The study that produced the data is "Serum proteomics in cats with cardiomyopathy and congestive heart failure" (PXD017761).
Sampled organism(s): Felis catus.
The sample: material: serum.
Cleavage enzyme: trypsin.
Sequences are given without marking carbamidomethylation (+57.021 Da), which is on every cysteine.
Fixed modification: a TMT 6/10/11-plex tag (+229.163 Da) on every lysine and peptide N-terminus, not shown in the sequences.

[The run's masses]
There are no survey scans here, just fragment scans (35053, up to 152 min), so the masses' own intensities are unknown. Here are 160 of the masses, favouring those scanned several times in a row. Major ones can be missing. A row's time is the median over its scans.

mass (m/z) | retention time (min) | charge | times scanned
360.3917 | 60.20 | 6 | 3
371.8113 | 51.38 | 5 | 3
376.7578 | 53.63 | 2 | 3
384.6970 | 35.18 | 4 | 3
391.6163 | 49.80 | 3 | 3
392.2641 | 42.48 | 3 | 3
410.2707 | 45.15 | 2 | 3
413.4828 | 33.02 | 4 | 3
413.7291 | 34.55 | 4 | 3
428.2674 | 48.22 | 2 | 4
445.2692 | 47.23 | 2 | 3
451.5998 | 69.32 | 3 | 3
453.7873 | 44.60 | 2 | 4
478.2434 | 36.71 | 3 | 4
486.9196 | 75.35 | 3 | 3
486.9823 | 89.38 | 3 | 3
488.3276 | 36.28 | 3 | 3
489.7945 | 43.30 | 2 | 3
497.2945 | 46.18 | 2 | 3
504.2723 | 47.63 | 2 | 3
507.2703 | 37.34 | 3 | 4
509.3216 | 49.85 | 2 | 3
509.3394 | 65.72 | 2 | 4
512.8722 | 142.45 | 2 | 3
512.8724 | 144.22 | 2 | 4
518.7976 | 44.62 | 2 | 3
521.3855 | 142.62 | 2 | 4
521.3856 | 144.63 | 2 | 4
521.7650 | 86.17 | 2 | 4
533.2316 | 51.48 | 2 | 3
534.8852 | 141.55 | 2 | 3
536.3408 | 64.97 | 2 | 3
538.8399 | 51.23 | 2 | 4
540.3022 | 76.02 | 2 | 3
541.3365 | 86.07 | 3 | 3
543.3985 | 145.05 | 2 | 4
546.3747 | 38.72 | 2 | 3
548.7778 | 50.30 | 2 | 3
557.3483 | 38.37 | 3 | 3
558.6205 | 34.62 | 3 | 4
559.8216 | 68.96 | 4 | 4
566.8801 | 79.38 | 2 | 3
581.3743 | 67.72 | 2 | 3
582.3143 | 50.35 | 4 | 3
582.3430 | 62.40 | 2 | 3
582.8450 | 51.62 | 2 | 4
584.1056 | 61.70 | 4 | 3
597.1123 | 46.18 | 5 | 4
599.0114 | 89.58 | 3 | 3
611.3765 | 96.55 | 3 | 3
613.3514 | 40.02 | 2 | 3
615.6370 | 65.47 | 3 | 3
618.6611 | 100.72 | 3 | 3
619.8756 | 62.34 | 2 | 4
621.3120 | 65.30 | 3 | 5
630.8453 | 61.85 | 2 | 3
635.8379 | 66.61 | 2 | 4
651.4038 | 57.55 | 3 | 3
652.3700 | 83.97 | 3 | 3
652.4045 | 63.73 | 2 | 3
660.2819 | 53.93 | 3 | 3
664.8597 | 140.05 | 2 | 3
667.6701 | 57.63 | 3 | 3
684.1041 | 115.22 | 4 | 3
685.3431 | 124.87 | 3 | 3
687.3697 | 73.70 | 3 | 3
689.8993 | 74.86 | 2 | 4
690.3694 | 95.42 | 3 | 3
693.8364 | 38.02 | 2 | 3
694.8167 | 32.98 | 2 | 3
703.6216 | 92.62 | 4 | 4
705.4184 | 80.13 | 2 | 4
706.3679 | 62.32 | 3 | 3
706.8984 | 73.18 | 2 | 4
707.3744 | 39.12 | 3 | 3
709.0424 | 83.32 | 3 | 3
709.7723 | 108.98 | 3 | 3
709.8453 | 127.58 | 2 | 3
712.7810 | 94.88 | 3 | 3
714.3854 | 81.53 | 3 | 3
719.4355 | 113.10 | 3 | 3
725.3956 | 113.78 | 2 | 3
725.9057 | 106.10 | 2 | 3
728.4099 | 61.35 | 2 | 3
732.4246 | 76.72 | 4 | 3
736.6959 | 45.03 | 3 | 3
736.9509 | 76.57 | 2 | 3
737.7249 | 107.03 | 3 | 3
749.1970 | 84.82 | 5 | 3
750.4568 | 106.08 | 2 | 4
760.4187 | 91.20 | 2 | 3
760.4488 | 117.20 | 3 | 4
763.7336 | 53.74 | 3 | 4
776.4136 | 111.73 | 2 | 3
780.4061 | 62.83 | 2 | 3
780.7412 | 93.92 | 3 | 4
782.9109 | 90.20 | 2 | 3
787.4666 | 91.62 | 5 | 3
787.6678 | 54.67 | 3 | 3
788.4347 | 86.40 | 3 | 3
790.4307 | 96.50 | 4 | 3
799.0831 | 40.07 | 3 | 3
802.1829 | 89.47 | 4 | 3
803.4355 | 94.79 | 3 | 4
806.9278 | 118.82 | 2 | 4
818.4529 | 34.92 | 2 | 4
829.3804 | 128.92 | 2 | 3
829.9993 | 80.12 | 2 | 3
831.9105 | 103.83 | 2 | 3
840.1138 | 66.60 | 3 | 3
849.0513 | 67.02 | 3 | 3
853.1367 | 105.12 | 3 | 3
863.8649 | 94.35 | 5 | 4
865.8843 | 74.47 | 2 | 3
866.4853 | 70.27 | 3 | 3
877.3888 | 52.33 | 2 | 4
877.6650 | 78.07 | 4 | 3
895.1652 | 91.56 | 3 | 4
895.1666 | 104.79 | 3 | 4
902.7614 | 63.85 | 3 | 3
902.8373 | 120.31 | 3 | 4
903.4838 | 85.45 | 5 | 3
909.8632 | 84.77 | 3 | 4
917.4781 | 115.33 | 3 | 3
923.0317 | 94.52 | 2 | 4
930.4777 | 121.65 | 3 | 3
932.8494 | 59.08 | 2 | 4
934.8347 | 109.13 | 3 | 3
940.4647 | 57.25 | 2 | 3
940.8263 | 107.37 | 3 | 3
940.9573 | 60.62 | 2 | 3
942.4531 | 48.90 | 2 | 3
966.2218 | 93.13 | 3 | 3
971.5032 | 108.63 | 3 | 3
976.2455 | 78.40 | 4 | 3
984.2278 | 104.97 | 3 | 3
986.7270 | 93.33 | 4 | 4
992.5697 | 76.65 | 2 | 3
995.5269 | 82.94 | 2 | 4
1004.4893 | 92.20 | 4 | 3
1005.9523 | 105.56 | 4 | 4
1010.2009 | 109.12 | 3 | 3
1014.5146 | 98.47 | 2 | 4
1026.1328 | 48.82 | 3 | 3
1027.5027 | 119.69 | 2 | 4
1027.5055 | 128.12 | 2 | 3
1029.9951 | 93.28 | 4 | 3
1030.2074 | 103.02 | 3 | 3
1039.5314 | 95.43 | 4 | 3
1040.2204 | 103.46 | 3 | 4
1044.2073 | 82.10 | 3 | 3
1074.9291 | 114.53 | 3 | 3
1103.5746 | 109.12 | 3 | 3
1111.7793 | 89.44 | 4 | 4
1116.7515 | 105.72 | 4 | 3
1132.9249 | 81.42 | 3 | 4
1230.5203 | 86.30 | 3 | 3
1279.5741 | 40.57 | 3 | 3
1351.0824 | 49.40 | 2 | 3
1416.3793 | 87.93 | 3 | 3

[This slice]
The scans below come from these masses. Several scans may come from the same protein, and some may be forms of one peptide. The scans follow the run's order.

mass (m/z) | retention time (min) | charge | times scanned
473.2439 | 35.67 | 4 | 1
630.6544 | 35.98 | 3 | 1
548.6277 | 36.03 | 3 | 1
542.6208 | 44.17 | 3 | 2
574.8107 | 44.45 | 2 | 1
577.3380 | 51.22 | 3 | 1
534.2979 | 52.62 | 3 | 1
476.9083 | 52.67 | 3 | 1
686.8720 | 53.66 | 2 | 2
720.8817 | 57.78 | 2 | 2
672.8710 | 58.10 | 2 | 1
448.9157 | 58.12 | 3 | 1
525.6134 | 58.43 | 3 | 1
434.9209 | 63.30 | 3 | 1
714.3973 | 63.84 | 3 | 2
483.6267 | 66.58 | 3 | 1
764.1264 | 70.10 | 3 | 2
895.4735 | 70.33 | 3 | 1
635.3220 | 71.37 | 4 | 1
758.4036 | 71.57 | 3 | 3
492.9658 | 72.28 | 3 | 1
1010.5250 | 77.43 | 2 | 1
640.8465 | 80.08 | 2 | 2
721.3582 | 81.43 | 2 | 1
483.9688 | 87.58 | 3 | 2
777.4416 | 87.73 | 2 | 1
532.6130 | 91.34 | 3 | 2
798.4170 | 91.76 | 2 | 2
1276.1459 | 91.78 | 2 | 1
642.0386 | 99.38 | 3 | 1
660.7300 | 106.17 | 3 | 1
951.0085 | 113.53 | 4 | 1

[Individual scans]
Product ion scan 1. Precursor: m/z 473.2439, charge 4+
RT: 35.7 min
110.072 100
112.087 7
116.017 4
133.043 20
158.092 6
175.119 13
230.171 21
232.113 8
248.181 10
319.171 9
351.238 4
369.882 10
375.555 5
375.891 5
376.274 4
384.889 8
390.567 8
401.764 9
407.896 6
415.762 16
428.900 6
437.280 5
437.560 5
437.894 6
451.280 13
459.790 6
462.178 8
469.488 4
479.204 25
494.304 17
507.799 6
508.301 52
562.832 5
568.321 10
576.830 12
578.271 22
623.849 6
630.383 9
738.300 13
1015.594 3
Fragment ions:
- immonium H, 110.072
- immonium R-NH3, 112.087
- immonium C(cam), 133.043
- y1-NH3, 158.092
- y1, 175.119
- cleaved tag, 230.171
- y3, 319.171
- b2++, 351.238
- b6+++, 384.889
- b3++, 415.762
- b4++, 451.280
- y4-NH3, 462.178
- y4, 479.204
- b5++, 508.301
- b6-NH3++, 568.321
- b6++, 576.830
- y5, 578.271
- y6, 738.300
- b5, 1015.594
Leading candidate: KNEANHCVCGSR (prob. 0.99)

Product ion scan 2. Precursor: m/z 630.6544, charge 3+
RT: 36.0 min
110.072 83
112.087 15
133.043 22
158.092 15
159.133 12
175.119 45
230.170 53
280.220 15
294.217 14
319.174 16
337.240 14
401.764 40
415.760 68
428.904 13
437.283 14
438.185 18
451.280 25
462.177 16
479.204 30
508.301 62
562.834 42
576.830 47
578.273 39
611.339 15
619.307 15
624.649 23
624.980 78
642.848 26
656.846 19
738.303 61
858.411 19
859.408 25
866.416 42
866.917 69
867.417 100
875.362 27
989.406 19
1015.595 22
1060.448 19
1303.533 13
Same neutral mass as scan 1, in a different charge state and at about the same time. Shared peaks include that scan's b5, b5++, b6++, y1, y3, y4, y5 and y6.
Fragment ions:
- immonium H, 110.072
- immonium R-NH3, 112.087
- immonium C(cam), 133.043
- y1-NH3, 158.092
- y1, 175.119
- cleaved tag, 230.170
- b1++, 294.217
- y3, 319.174
- b3++, 415.760
- y7++, 438.185
- b4++, 451.280
- y4-NH3, 462.177
- y4, 479.204
- b5++, 508.301
- b6++, 576.830
- y5, 578.273
- p-H2O+++, 624.649
- p-NH3+++, 624.980
- b7++, 656.846
- y6, 738.303
- y7, 875.362
- y8, 989.406
- b5, 1015.595
- y9, 1060.448
- y11, 1303.533
Leading candidate: KNEANHCVCGSR (prob. 0.99)

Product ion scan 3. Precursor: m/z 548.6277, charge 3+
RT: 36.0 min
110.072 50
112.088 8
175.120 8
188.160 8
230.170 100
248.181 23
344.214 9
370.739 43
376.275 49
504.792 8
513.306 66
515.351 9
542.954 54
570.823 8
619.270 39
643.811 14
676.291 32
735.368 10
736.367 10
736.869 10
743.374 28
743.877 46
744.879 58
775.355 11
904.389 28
Fragment ions:
- immonium H, 110.072
- immonium R-NH3, 112.088
- cleaved tag, 230.170
- b1, 344.214
- y4++, 370.739
- y1, 376.275
- y7-NH3++, 504.792
- y7++, 513.306
- y2-NH3, 515.351
- p-NH3+++, 542.954
- y8++, 570.823
- b3, 619.270
- b4, 676.291
- b5, 775.355
Leading candidate: NCDGVEAHRK (prob. 0.99)

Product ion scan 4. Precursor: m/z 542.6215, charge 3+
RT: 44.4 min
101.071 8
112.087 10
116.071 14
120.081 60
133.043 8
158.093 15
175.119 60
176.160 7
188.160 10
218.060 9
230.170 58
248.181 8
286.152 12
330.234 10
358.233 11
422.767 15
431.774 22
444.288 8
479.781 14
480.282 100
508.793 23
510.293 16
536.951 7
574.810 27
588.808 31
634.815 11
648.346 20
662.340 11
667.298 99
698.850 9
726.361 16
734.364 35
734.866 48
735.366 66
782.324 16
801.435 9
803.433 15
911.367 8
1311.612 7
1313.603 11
Fragment ions:
- immonium Q, 101.071
- immonium R-NH3, 112.087
- immonium F, 120.081
- immonium C(cam), 133.043
- y1-NH3, 158.093
- y1, 175.119
- internal GC, 218.060
- cleaved tag, 230.170
- y2-NH3, 286.152
- a1, 330.234
- b1, 358.233
- b3++, 422.767
- b4++, 480.282
- b5++, 508.793
- b6++, 588.808
- y8++, 634.815
- b7++, 662.340
- y5, 667.298
- y6, 782.324
- y7, 911.367
Leading candidate: QKEN[+0.9840]GCFQR (prob. 0.99)

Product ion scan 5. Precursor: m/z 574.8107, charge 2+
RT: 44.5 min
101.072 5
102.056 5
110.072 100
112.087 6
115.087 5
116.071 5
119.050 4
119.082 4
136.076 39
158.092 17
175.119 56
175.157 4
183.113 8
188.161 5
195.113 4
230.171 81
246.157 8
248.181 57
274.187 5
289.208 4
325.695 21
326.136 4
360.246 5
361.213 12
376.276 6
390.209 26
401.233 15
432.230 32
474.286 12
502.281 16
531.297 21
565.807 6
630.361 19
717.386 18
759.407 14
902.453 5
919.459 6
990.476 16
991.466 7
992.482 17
Fragment ions:
- immonium E, 102.056
- immonium R-NH3, 112.087
- y1-NH3, 158.092
- y1, 175.119
- cleaved tag, 230.171
- y2, 246.157
- a1, 289.208
- y4, 390.209
- b2, 432.230
- b3, 531.297
- p-H2O++, 565.807
- b4, 630.361
- y7, 717.386
- b5, 759.407
Leading candidate: SDVVEGSAR (prob. 0.99)

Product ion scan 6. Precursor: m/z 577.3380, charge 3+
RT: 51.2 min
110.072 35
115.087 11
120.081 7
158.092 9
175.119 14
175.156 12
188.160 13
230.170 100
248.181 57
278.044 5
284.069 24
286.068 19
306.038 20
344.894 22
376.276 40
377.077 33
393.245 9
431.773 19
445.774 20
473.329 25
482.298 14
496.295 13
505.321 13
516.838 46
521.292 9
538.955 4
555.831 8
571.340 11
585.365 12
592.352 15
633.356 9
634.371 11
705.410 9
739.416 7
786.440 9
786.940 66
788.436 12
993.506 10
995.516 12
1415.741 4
Fragment ions:
- immonium F, 120.081
- cleaved tag, 230.170
- y1, 376.276
- b4++, 445.774
- b5++, 496.295
- y2, 505.321
- p-H2O+++, 571.340
- y3, 592.352
- y4, 739.416
Leading candidate: KSSETFSEK (prob. 0.99)

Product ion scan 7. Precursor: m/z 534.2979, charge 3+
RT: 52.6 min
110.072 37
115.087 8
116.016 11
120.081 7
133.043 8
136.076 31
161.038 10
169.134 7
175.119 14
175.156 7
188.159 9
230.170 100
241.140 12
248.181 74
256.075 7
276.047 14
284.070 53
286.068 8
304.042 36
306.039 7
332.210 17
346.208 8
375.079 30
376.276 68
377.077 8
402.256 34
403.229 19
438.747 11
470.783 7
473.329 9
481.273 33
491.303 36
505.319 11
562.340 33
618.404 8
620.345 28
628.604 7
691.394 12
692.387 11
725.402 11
Fragment ions:
- immonium H, 110.072
- immonium Y, 136.076
- cleaved tag, 230.170
- b3++, 241.140
- b5++, 346.208
- y1, 376.276
- b6++, 403.229
- b7++, 438.747
- b3, 481.273
- y2, 505.319
- y3, 562.340
- y4, 725.402
Leading candidate: HGGPLNAYGEK (prob. 0.99)

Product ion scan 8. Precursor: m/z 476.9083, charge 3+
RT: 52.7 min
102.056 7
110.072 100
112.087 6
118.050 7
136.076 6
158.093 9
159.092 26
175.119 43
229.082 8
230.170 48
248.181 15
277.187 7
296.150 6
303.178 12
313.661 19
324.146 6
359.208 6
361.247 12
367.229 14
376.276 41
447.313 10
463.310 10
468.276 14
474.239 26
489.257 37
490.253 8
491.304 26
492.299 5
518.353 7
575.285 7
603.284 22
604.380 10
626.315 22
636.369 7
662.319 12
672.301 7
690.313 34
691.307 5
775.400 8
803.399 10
Fragment ions:
- immonium E, 102.056
- immonium H, 110.072
- immonium R-NH3, 112.087
- y1-NH3, 158.093
- immonium W, 159.092
- y1, 175.119
- cleaved tag, 230.170
- internal HW-CO, 296.150
- y2, 303.178
- y4++, 313.661
- internal HW, 324.146
- b1, 359.208
- b2, 474.239
- y3, 489.257
- a3, 575.285
- b3, 603.284
- y4, 626.315
- a4, 662.319
- b4-H2O, 672.301
- b4, 690.313
- a5, 775.400
- b5, 803.399
Leading candidate: EDESIHWQR (prob. 0.99)

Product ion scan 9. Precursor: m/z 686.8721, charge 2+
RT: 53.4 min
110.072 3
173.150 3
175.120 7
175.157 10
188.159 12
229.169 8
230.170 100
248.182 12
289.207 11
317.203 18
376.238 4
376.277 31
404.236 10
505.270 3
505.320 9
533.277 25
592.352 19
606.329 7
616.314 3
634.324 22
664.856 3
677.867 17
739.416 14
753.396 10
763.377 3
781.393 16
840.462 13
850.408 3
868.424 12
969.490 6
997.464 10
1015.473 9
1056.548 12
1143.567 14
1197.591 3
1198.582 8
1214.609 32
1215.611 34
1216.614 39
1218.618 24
Relative to scan 6, this peptide measures about 357.26 Da lighter. Shared peaks include that scan's y1, y2, y3 and y4.
Fragment ions:
- cleaved tag, 230.170
- a1, 289.207
- b1, 317.203
- a2, 376.238
- y1, 376.277
- b2, 404.236
- y2, 505.320
- b3, 533.277
- y3, 592.352
- a4, 606.329
- b4-H2O, 616.314
- b4, 634.324
- p-H2O++, 677.867
- y4, 739.416
- a5, 753.396
- b5-H2O, 763.377
- b5, 781.393
- y5, 840.462
- b6-H2O, 850.408
- b6, 868.424
- b7, 997.464
- y7, 1056.548
Leading candidate: SSETFSEK (prob. 0.99)

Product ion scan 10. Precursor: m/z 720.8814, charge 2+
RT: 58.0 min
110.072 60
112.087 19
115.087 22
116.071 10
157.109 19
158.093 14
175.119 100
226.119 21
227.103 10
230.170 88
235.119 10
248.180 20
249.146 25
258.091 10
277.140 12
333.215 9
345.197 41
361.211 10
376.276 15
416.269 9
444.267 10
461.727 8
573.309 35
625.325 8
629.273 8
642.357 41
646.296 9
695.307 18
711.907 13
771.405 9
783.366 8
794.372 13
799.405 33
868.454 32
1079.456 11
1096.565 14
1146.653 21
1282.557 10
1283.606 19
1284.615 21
Fragment ions:
- immonium R-NH3, 112.087
- y1-H2O, 157.109
- y1-NH3, 158.093
- y1, 175.119
- internal PQ, 226.119
- internal EP, 227.103
- cleaved tag, 230.170
- b1, 345.197
- a2, 416.269
- b2, 444.267
- b3, 573.309
- y5-NH3, 625.325
- y5, 642.357
- y6, 771.405
- b5, 799.405
- y7, 868.454
- y9, 1096.565
Leading candidate: DVEPEPQLER (prob. 0.99)

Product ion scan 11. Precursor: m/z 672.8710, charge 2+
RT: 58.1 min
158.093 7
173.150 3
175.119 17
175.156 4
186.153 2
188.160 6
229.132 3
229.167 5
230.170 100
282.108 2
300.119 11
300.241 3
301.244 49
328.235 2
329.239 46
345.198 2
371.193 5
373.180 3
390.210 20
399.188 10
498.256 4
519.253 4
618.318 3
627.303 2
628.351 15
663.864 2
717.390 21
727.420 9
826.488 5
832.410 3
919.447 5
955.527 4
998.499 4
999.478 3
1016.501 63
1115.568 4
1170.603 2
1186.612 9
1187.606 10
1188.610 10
Relative to scan 5, this peptide measures about 196.12 Da heavier. Recurring here: scan 5's y1, y4 and y7. Moved by the same mass: that scan's b2 to 628.351 (b4 here), b3 to 727.420 (b5 here), b4 to 826.488 (b6 here), b5 to 955.527 (b7 here).
Fragment ions:
- y1-NH3, 158.093
- y1, 175.119
- y2-NH3, 229.132
- cleaved tag, 230.170
- internal PSD-H2O, 282.108
- internal PSD, 300.119
- a1, 301.244
- b1, 329.239
- y4-NH3, 373.180
- y4, 390.210
- internal PSDV, 399.188
- internal PSDVV, 498.256
- y5, 519.253
- y6, 618.318
- internal PSDVVE, 627.303
- b4, 628.351
- p-H2O++, 663.864
- y7, 717.390
- b5, 727.420
- b6, 826.488
- y8, 832.410
- y9, 919.447
- b7, 955.527
- y10-H2O, 998.499
- y10-NH3, 999.478
- y10, 1016.501
Leading candidate: VPSDVVEGSAR (prob. 0.99)

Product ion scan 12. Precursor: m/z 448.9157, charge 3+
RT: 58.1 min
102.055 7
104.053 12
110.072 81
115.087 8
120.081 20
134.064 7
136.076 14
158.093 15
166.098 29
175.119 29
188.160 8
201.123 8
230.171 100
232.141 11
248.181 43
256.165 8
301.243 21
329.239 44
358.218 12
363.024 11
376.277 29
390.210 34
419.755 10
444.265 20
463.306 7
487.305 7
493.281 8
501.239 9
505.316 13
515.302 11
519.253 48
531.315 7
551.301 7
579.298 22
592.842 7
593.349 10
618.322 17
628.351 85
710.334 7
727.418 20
The same neutral mass as scan 11, in a different charge state and at about the same time. Shared peaks include scan 11's b1, b4, b5, y1, y4, y5 and y6.
Fragment ions:
- immonium E, 102.055
- y1-NH3, 158.093
- y1, 175.119
- cleaved tag, 230.171
- a1, 301.243
- b1, 329.239
- y4, 390.210
- y5-H2O, 501.239
- y5, 519.253
- y6, 618.322
- b4, 628.351
- b5, 727.418
Leading candidate: VPSDVVEGSAR (prob. 0.99)

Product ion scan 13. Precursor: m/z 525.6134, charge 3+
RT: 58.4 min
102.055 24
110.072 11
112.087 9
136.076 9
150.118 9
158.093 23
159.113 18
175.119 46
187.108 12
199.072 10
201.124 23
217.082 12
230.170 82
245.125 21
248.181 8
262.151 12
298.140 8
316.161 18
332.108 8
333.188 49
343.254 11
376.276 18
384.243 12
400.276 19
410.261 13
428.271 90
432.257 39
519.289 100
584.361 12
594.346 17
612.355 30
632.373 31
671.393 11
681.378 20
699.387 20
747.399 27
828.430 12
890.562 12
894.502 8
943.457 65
Fragment ions:
- immonium E, 102.055
- immonium R-NH3, 112.087
- y1-NH3, 158.093
- internal SV-CO, 159.113
- y1, 175.119
- internal SV, 187.108
- internal SE-H2O, 199.072
- internal LS, 201.124
- internal SE, 217.082
- cleaved tag, 230.170
- y2-NH3, 245.125
- y2, 262.151
- y3-NH3, 316.161
- internal SED, 332.108
- y3, 333.188
- a2, 400.276
- b2-H2O, 410.261
- b2, 428.271
- y4, 432.257
- y5, 519.289
- a4, 584.361
- b4-H2O, 594.346
- b4, 612.355
- y6, 632.373
- a5, 671.393
- b5-H2O, 681.378
- b5, 699.387
- y7, 747.399
- b6, 828.430
- b7, 943.457
Leading candidate: PTPSSEDLSVASR (prob. 0.99)

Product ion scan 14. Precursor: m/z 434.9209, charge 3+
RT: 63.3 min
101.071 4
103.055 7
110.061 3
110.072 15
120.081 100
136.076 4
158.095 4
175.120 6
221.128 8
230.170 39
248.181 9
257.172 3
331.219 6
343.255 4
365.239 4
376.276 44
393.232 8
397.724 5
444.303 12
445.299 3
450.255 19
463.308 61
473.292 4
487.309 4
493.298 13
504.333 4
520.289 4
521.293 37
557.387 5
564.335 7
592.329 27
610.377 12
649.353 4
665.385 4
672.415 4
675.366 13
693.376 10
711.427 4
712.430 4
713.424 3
Fragment ions:
- immonium F, 120.081
- immonium Y, 136.076
- cleaved tag, 230.170
- a1, 365.239
- y1, 376.276
- b1, 393.232
- y2-H2O, 445.299
- b2, 450.255
- y2, 463.308
- a3, 493.298
- b3, 521.293
- a4, 564.335
- b4, 592.329
- y3, 610.377
- a5, 665.385
- b5-H2O, 675.366
- b5, 693.376
- y4, 711.427
Leading candidate: YGAATFSK (prob. 0.99)

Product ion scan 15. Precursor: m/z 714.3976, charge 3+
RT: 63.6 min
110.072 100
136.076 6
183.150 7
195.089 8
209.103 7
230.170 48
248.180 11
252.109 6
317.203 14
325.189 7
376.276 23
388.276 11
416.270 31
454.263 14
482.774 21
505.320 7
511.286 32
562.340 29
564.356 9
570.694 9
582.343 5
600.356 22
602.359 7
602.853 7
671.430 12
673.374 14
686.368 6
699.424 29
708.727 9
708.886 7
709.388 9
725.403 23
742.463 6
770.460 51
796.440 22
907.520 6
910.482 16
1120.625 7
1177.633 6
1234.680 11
Compared with scan 7, this peptide measures about 540.30 Da heavier. Shared peaks include that scan's y1, y2, y3 and y4. Shifted by that mass, divided by the ion's charge: that scan's b3++ to 511.286 (b9++ here), b6++ to 673.374 (b12++ here).
Fragment ions:
- immonium H, 110.072
- immonium Y, 136.076
- internal HG, 195.089
- internal AH, 209.103
- cleaved tag, 230.170
- internal HGG, 252.109
- b1, 317.203
- internal PLN, 325.189
- y1, 376.276
- a2, 388.276
- b2, 416.270
- b7++, 454.263
- b8++, 482.774
- y2, 505.320
- b9++, 511.286
- y3, 562.340
- b4-H2O, 582.343
- b4, 600.356
- a5, 671.430
- b12++, 673.374
- y11++, 686.368
- b5, 699.424
- p-NH3+++, 708.727
- y4, 725.403
- a6, 742.463
- b6, 770.460
- y5, 796.440
- b7, 907.520
- y6, 910.482
- y8, 1120.625
- y9, 1177.633
Leading candidate: SVPSVAHGGPLNAYGEK (prob. 0.99)

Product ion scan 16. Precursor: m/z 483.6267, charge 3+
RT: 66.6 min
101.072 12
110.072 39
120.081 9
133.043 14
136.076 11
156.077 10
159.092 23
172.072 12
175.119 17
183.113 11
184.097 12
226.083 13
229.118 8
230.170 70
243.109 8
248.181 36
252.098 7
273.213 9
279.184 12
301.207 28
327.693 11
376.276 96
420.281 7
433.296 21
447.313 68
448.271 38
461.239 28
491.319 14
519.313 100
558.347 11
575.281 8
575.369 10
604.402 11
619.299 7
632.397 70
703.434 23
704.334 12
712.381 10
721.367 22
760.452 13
Fragment ions:
- immonium Q, 101.072
- immonium F, 120.081
- internal GN, 172.072
- cleaved tag, 230.170
- internal NQ, 243.109
- a1, 273.213
- b1, 301.207
- y1, 376.276
- a2, 420.281
- y2, 447.313
- b2, 448.271
- a3, 491.319
- b3, 519.313
- y3-NH3, 558.347
- y3, 575.369
- a4, 604.402
- b4, 632.397
- b5, 703.434
- b6, 760.452
Leading candidate: AFALAGNQAK (prob. 0.99)

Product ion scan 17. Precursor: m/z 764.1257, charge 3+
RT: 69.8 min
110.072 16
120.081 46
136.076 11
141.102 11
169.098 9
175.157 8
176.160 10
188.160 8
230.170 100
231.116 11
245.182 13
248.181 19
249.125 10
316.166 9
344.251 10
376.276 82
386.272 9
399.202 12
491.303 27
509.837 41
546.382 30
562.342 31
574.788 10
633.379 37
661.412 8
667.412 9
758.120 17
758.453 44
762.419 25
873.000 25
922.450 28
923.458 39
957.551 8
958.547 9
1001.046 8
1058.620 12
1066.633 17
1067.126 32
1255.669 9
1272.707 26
Fragment ions:
- cleaved tag, 230.170
- y1, 376.276
- b1, 386.272
- y5++, 509.837
- y3, 546.382
- y4, 661.412
- y8++, 667.412
- p-H2O+++, 758.120
- p-NH3+++, 758.453
- b11++, 873.000
- b6, 957.551
- b6 isotope, 958.547
- b9-NH3, 1255.669
- b9, 1272.707
Leading candidate: RSELLESLDKDAVK (prob. 0.90)

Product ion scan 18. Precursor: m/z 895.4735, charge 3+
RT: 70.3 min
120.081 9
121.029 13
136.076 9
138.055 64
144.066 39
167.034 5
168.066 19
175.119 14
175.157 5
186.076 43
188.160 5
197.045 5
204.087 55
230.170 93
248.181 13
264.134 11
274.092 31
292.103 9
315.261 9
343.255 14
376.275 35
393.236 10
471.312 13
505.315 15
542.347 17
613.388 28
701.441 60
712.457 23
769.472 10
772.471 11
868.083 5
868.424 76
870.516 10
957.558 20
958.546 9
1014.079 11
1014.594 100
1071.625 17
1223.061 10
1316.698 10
Fragment ions:
- HexNAc fragment oxonium, 138.055
- HexNAc fragment oxonium, 144.066
- HexNAc-2H2O oxonium, 168.066
- HexNAc-H2O oxonium, 186.076
- HexNAc oxonium, 204.087
- cleaved tag, 230.170
- NeuAc-H2O oxonium, 274.092
- NeuAc oxonium, 292.103
- a1, 315.261
- b1, 343.255
- y1, 376.275
- b2, 471.312
- y2, 505.315
- b3, 542.347
- b4, 613.388
- y4, 701.441
- b5, 712.457
- b6, 769.472
- y5, 772.471
- b7, 870.516
- b8, 957.558
- Y0++, 1014.594
- y8, 1071.625
Leading candidate: LQAAVGTSPTTAPVEK and O-linked sugar of composition HexNAc1Hex1NeuAc1 (+656.228 Da), position not fixed by the fragments (prob. 0.90)

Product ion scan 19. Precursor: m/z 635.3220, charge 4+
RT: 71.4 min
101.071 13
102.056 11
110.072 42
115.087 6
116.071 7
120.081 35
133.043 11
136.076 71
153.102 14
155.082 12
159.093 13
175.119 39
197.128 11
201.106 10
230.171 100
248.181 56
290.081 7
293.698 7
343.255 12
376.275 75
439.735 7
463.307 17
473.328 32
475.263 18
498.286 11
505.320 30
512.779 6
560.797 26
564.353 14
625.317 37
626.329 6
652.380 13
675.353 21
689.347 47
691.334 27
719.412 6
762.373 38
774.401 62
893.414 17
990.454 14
Fragment ions:
- immonium Q, 101.071
- immonium E, 102.056
- immonium Y, 136.076
- internal GP, 155.082
- y1, 175.119
- cleaved tag, 230.171
- b5++, 439.735
- y4, 475.263
- b7++, 560.797
- b8++, 625.317
- b9++, 689.347
- y6, 691.334
- y7, 762.373
- b11++, 774.401
- y8, 893.414
Leading candidate: AYREELEEQLGPMASETQAR picked at isotope +1 (prob. 0.99)

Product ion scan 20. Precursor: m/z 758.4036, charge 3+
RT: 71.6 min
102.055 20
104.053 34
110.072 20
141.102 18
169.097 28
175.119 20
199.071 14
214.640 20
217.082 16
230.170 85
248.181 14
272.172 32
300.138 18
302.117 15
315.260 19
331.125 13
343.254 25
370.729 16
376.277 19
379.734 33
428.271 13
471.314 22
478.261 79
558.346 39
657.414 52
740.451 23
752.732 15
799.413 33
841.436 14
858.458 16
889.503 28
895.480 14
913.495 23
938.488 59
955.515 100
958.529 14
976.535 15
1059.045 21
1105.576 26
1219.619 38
Fragment ions:
- immonium E, 102.055
- immonium M, 104.053
- internal PA-CO, 141.102
- internal PA, 169.097
- y1, 175.119
- internal SE-H2O, 199.071
- y3++, 214.640
- internal SE, 217.082
- cleaved tag, 230.170
- y2, 272.172
- internal PAM, 300.138
- a1, 315.260
- internal SEN, 331.125
- b1, 343.254
- y3, 428.271
- b2, 471.314
- y8++, 478.261
- b3, 558.346
- b4, 657.414
- b5-H2O, 740.451
- p-NH3+++, 752.732
- y7-NH3, 841.436
- y7, 858.458
- b6, 889.503
- y8-NH3, 938.488
- y8, 955.515
- b7-H2O, 958.529
- b7, 976.535
- b8, 1105.576
- b9, 1219.619
Leading candidate: IQSVTMSENVPAMVERPR (prob. 0.99)

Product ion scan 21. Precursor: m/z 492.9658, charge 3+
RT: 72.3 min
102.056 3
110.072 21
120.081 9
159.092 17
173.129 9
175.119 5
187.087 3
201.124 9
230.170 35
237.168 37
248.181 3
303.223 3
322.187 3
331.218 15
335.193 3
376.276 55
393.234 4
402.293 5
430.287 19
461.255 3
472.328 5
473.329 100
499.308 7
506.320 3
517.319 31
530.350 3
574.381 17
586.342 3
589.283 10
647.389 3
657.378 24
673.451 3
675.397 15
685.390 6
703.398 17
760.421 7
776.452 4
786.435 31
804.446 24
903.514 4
Fragment ions:
- immonium W, 159.092
- internal TV-CO, 173.129
- internal TV, 201.124
- cleaved tag, 230.170
- y2++, 237.168
- a1, 303.223
- b1, 331.218
- y1, 376.276
- a2, 402.293
- b2, 430.287
- y2, 473.329
- b3-H2O, 499.308
- b3, 517.319
- y3, 574.381
- y4, 673.451
- b4-H2O, 685.390
- b4, 703.398
- a5, 776.452
- b5-H2O, 786.435
- b5, 804.446
- b6, 903.514
Leading candidate: TVSWTVTPK (prob. 0.99)

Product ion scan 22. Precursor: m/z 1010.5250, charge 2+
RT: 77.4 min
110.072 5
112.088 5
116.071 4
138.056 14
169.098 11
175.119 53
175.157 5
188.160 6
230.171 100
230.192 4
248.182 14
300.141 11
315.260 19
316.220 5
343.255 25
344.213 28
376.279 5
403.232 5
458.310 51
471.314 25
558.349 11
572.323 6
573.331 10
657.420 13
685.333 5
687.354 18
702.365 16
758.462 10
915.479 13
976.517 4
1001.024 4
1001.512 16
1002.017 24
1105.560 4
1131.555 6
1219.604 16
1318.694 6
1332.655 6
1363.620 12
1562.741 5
Relative to scan 20, the neutral mass is about 253.15 Da lighter. Recurring here: scan 20's b1, b2, b3, b4, b7, b8, b9 and y1. Moved by the same mass: scan 20's y8 to 702.365 (y6 here).
Fragment ions:
- immonium R-NH3, 112.088
- internal PA, 169.098
- y1, 175.119
- cleaved tag, 230.171
- internal PAM, 300.141
- a1, 315.260
- b1, 343.255
- y3, 403.232
- b2, 471.314
- b3, 558.349
- b4, 657.420
- y6-NH3, 685.333
- y6, 702.365
- b5, 758.462
- y8, 915.479
- b7, 976.517
- p-H2O++, 1001.512
- p-NH3++, 1002.017
- b8, 1105.560
- y10, 1131.555
- b9, 1219.604
- b10, 1318.694
- y12, 1363.620
Leading candidate: IQSVTMSENVPAMVER (prob. 0.99)

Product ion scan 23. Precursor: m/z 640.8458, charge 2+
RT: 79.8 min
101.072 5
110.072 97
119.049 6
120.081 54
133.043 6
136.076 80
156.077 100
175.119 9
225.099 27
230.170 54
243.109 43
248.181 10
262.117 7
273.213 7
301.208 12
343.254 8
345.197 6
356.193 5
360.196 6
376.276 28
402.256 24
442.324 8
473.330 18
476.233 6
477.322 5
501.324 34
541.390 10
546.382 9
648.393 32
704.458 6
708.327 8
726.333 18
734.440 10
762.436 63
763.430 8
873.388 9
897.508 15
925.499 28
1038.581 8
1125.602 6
Fragment ions:
- immonium H, 110.072
- immonium F, 120.081
- immonium Y, 136.076
- y1, 156.077
- y2-H2O, 225.099
- cleaved tag, 230.170
- y2, 243.109
- internal FN, 262.117
- a1, 273.213
- b1, 301.208
- y3, 356.193
- b2, 402.256
- a3, 473.330
- b3, 501.324
- b4, 648.393
- a5, 734.440
- b5, 762.436
- a6, 897.508
- b6, 925.499
- b7, 1038.581
Leading candidate: ATVFNYLSH (prob. 0.99)

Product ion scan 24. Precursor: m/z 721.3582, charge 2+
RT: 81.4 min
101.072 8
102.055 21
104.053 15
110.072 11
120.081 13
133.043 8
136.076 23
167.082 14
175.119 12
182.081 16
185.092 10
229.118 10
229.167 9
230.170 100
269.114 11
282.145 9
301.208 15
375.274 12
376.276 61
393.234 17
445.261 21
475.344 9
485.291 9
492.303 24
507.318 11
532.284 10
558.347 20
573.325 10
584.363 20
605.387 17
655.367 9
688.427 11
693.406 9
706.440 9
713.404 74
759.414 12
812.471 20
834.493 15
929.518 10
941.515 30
Fragment ions:
- immonium E, 102.055
- immonium M, 104.053
- immonium Y, 136.076
- y1, 182.081
- cleaved tag, 230.170
- y2, 269.114
- b1, 301.208
- b3, 485.291
- b4, 584.363
- b5, 713.404
- b6, 812.471
- b7, 941.515
Leading candidate: APSVEVEMTSY (prob. 0.99)

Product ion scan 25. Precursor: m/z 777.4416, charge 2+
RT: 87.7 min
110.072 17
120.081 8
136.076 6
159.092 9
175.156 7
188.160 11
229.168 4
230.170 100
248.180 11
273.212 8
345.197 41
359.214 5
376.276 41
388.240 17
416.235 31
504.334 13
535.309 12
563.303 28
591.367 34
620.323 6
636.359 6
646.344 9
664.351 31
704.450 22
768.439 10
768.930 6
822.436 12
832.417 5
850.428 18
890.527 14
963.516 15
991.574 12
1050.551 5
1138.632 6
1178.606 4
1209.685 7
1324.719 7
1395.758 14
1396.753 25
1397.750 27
Fragment ions:
- immonium F, 120.081
- immonium W, 159.092
- cleaved tag, 230.170
- b1, 345.197
- y1, 376.276
- a2, 388.240
- b2, 416.235
- y2, 504.334
- a3, 535.309
- b3, 563.303
- y3, 591.367
- a4, 636.359
- b4-H2O, 646.344
- b4, 664.351
- y4, 704.450
- p-H2O++, 768.439
- p-NH3++, 768.930
- a5, 822.436
- b5-H2O, 832.417
- b5, 850.428
- y5, 890.527
- b6, 963.516
- y6, 991.574
- b7, 1050.551
- b8, 1178.606
- y8, 1209.685
Leading candidate: DAFTWLSQK (prob. 0.99)

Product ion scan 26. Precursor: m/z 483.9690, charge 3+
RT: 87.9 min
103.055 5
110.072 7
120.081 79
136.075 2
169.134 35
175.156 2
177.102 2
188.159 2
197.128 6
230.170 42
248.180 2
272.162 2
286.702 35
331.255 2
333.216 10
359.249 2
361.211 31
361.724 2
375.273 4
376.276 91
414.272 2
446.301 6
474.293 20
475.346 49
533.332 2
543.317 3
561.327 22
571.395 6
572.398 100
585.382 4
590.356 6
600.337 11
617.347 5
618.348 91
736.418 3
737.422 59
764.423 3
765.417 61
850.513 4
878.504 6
Fragment ions:
- immonium F, 120.081
- internal PV-CO, 169.134
- internal PV, 197.128
- cleaved tag, 230.170
- y3++, 286.702
- a1, 333.216
- y1-NH3, 359.249
- b1, 361.211
- y1, 376.276
- a2, 446.301
- b2, 474.293
- y2, 475.346
- a3, 533.332
- b3-H2O, 543.317
- b3, 561.327
- y3, 572.398
- a4, 590.356
- b4-H2O, 600.337
- b4, 618.348
- a5, 737.422
- b5, 765.417
- b6, 878.504
Leading candidate: MISGFIPVK (prob. 0.99)

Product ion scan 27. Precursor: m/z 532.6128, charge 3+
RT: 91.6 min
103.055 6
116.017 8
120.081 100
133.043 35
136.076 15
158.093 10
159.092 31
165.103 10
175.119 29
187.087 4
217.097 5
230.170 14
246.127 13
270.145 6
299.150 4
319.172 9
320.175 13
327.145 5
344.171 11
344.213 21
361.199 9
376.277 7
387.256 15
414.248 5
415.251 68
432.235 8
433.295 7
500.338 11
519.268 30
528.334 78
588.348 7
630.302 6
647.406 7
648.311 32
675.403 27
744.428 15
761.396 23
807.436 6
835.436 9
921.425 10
Fragment ions:
- immonium F, 120.081
- immonium C(cam), 133.043
- y1-NH3, 158.093
- immonium W, 159.092
- y1, 175.119
- cleaved tag, 230.170
- y2-NH3, 344.171
- b1, 344.213
- y2, 361.199
- a2, 387.256
- b2, 415.251
- y3, 432.235
- a3, 500.338
- y4, 519.268
- b3, 528.334
- y5-H2O, 630.302
- a4, 647.406
- y5, 648.311
- b4, 675.403
- y6, 761.396
- a5, 807.436
- b5, 835.436
- y7, 921.425
Leading candidate: NALFCLESAWR (prob. 0.99)

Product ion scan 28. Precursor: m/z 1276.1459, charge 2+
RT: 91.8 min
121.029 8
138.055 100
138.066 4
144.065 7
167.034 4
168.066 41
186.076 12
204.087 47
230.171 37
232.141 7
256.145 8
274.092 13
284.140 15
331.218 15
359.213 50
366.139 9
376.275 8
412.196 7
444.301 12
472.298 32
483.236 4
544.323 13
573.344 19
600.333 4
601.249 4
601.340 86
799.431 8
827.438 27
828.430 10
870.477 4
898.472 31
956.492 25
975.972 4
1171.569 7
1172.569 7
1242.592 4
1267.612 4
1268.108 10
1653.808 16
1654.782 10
Fragment ions:
- cleaved tag, 230.171
- y2, 232.141
- internal PW-CO, 256.145
- internal PW, 284.140
- a1, 331.218
- b1, 359.213
- internal PWQ, 412.196
- a2, 444.301
- b2, 472.298
- internal APWQ, 483.236
- y5, 544.323
- a3, 573.344
- b3, 601.340
- b5, 827.438
- a6, 870.477
- b6, 898.472
- y8, 956.492
- y17++, 975.972
- y10, 1171.569
- y10 isotope, 1172.569
- p-NH3++, 1267.612
- p-NH3++ isotope, 1268.108
- y14, 1653.808
Leading candidate: ELEPEAPWQASQPWEQALGR (prob. 0.90)

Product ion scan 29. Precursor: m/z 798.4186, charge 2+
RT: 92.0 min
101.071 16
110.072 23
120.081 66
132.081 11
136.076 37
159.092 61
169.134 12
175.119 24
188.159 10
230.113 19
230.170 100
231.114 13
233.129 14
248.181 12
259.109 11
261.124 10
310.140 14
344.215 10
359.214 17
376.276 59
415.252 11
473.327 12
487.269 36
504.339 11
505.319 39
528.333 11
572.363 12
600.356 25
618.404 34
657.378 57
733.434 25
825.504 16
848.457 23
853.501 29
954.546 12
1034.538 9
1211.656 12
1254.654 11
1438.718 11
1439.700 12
The same neutral mass as scan 27, at another charge and at about the same time. The peaks in common include that scan's b1, b2, b3 and y1.
Fragment ions:
- immonium F, 120.081
- immonium W, 159.092
- y1, 175.119
- cleaved tag, 230.170
- b1, 344.215
- b2, 415.252
- b3, 528.333
Leading candidate: NALFCLESAWR (prob. 0.90)

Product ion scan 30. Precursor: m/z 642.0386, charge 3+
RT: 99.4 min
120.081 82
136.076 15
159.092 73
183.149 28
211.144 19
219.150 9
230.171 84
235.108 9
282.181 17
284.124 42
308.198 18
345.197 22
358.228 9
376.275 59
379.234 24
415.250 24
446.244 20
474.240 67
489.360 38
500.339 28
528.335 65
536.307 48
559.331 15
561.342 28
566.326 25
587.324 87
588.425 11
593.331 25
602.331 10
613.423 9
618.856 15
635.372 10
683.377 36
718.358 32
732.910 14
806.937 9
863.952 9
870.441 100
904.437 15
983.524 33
Fragment ions:
- immonium F, 120.081
- immonium W, 159.092
- cleaved tag, 230.171
- y1, 376.275
- b2, 446.244
- y2, 489.360
- y3, 588.425
- b5, 718.358
- b6, 904.437
Leading candidate: SEGNTWLTAFVLK (prob. 0.75)

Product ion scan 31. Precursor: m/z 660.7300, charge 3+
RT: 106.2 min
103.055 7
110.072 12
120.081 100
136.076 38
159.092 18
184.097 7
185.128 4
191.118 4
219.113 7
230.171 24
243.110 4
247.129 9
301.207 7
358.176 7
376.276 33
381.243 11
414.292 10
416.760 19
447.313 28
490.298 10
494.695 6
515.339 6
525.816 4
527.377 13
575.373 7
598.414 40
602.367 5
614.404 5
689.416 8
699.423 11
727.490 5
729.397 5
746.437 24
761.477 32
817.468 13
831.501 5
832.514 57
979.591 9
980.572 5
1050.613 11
Against scan 16, this peptide measures about 531.31 Da heavier. The peaks in common include that scan's b1, y1, y2 and y3. Moved by the same mass: that scan's b2 to 979.591 (b7 here), b3 to 1050.613 (b8 here).
Fragment ions:
- immonium F, 120.081
- immonium Y, 136.076
- internal LA, 185.128
- internal AF-CO, 191.118
- internal AF, 219.113
- cleaved tag, 230.171
- internal NQ, 243.110
- b1, 301.207
- y1, 376.276
- b2, 414.292
- y2, 447.313
- b3, 527.377
- y3, 575.373
- b4, 598.414
- y4, 689.416
- y5, 746.437
- b5, 761.477
- y6, 817.468
- b6, 832.514
- b7, 979.591
- b8, 1050.613
Leading candidate: ALLAYAFALAGNQAK (prob. 0.99)

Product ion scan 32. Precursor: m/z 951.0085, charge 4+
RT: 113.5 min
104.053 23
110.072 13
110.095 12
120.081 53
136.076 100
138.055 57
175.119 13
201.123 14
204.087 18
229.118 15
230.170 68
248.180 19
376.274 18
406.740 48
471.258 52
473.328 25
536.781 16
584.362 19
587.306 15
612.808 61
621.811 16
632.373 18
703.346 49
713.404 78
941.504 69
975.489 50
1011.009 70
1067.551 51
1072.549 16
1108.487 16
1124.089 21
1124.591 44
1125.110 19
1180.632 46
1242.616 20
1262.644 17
Fragment ions:
- immonium M, 104.053
- immonium Y, 136.076
- y1, 175.119
- internal LS, 201.123
- internal VE, 229.118
- cleaved tag, 230.170
- b4, 584.362
- y6, 632.373
- b5, 713.404
- b7, 941.504
- y18++, 975.489
- y19++, 1011.009
- y20++, 1067.551
- y29+++, 1072.549
- y21++, 1124.089
- y21++ isotope, 1124.591
- y22++, 1180.632
Leading candidate: APSVEVEM[+15.9949]TSYLLLAYLTARPTPSSEDLSVASR picked at isotope +2 (prob. 0.90)

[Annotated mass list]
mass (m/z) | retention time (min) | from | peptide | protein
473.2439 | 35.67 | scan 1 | KNEANHCVCGSR | PZP
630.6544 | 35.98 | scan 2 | KNEANHCVCGSR | PZP
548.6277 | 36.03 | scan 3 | NCDGVEAHRK | PZP
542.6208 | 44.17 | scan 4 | QKEN[+0.9840]GCFQR | PZP
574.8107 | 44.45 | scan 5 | SDVVEGSAR | PZP
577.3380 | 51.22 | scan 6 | KSSETFSEK | PZP
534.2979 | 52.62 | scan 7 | HGGPLNAYGEK | PZP
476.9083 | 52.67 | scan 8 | EDESIHWQR | PZP
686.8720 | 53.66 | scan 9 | SSETFSEK | PZP
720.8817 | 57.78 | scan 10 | DVEPEPQLER | NOP53
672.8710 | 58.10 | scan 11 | VPSDVVEGSAR | PZP
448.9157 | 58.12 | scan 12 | VPSDVVEGSAR | PZP
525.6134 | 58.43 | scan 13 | PTPSSEDLSVASR | PZP
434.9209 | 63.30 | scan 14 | YGAATFSK | PZP
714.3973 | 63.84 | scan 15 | SVPSVAHGGPLNAYGEK | PZP
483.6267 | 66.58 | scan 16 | AFALAGNQAK | PZP
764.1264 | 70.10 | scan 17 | RSELLESLDKDAVK | PZP
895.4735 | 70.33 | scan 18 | LQAAVGTSPTTAPVEK plus O-linked sugar of composition HexNAc1Hex1NeuAc1 (+656.228 Da), site not determined | NOP53
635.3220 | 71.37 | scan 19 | AYREELEEQLGPMASETQAR picked at isotope +1 | NOP53
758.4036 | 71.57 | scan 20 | IQSVTMSENVPAMVERPR | PZP
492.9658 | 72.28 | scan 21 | TVSWTVTPK | PZP
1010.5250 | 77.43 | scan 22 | IQSVTMSENVPAMVER | PZP
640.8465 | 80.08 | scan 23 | ATVFNYLSH | PZP
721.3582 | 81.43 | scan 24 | APSVEVEMTSY | PZP
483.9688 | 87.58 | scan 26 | MISGFIPVK | PZP
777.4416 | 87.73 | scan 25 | DAFTWLSQK | PZP
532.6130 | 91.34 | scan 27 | NALFCLESAWR | PZP
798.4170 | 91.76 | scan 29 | NALFCLESAWR | PZP
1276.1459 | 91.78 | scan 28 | ELEPEAPWQASQPWEQALGR | NOP53
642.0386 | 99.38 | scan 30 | SEGNTWLTAFVLK (uncertain) | A2M, if the peptide is right
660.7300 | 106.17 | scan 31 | ALLAYAFALAGNQAK | PZP
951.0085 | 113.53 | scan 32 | APSVEVEM[+15.9949]TSYLLLAYLTARPTPSSEDLSVASR picked at isotope +2 | PZP

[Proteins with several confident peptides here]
- Scans 1, 2, 3, 4, 5, 6, 7, 8, 9, 11, 12, 13, 14, 15, 16, 17, 20, 21, 22, 23, 24, 25, 26, 27, 29, 31 and 32: 24 peptides of Pregnancy zone protein-like (PZP, A0ABI7YCX2). These scans cover residues 624-640, 717-734, 819-827, 848-859, 862-870, 942-952, 1072-1089, 1130-1140, 1156-1193, 1209-1241, 1272-1279, 1289-1297, 1360-1369 and 1394-1402 of its 1485 residues.
- Scans 10, 18, 19 and 28: 4 peptides of Apolipoprotein E (NOP53, A0ABI7Y791). These scans cover residues 19-48, 89-108 and 277-292 of its 293 residues.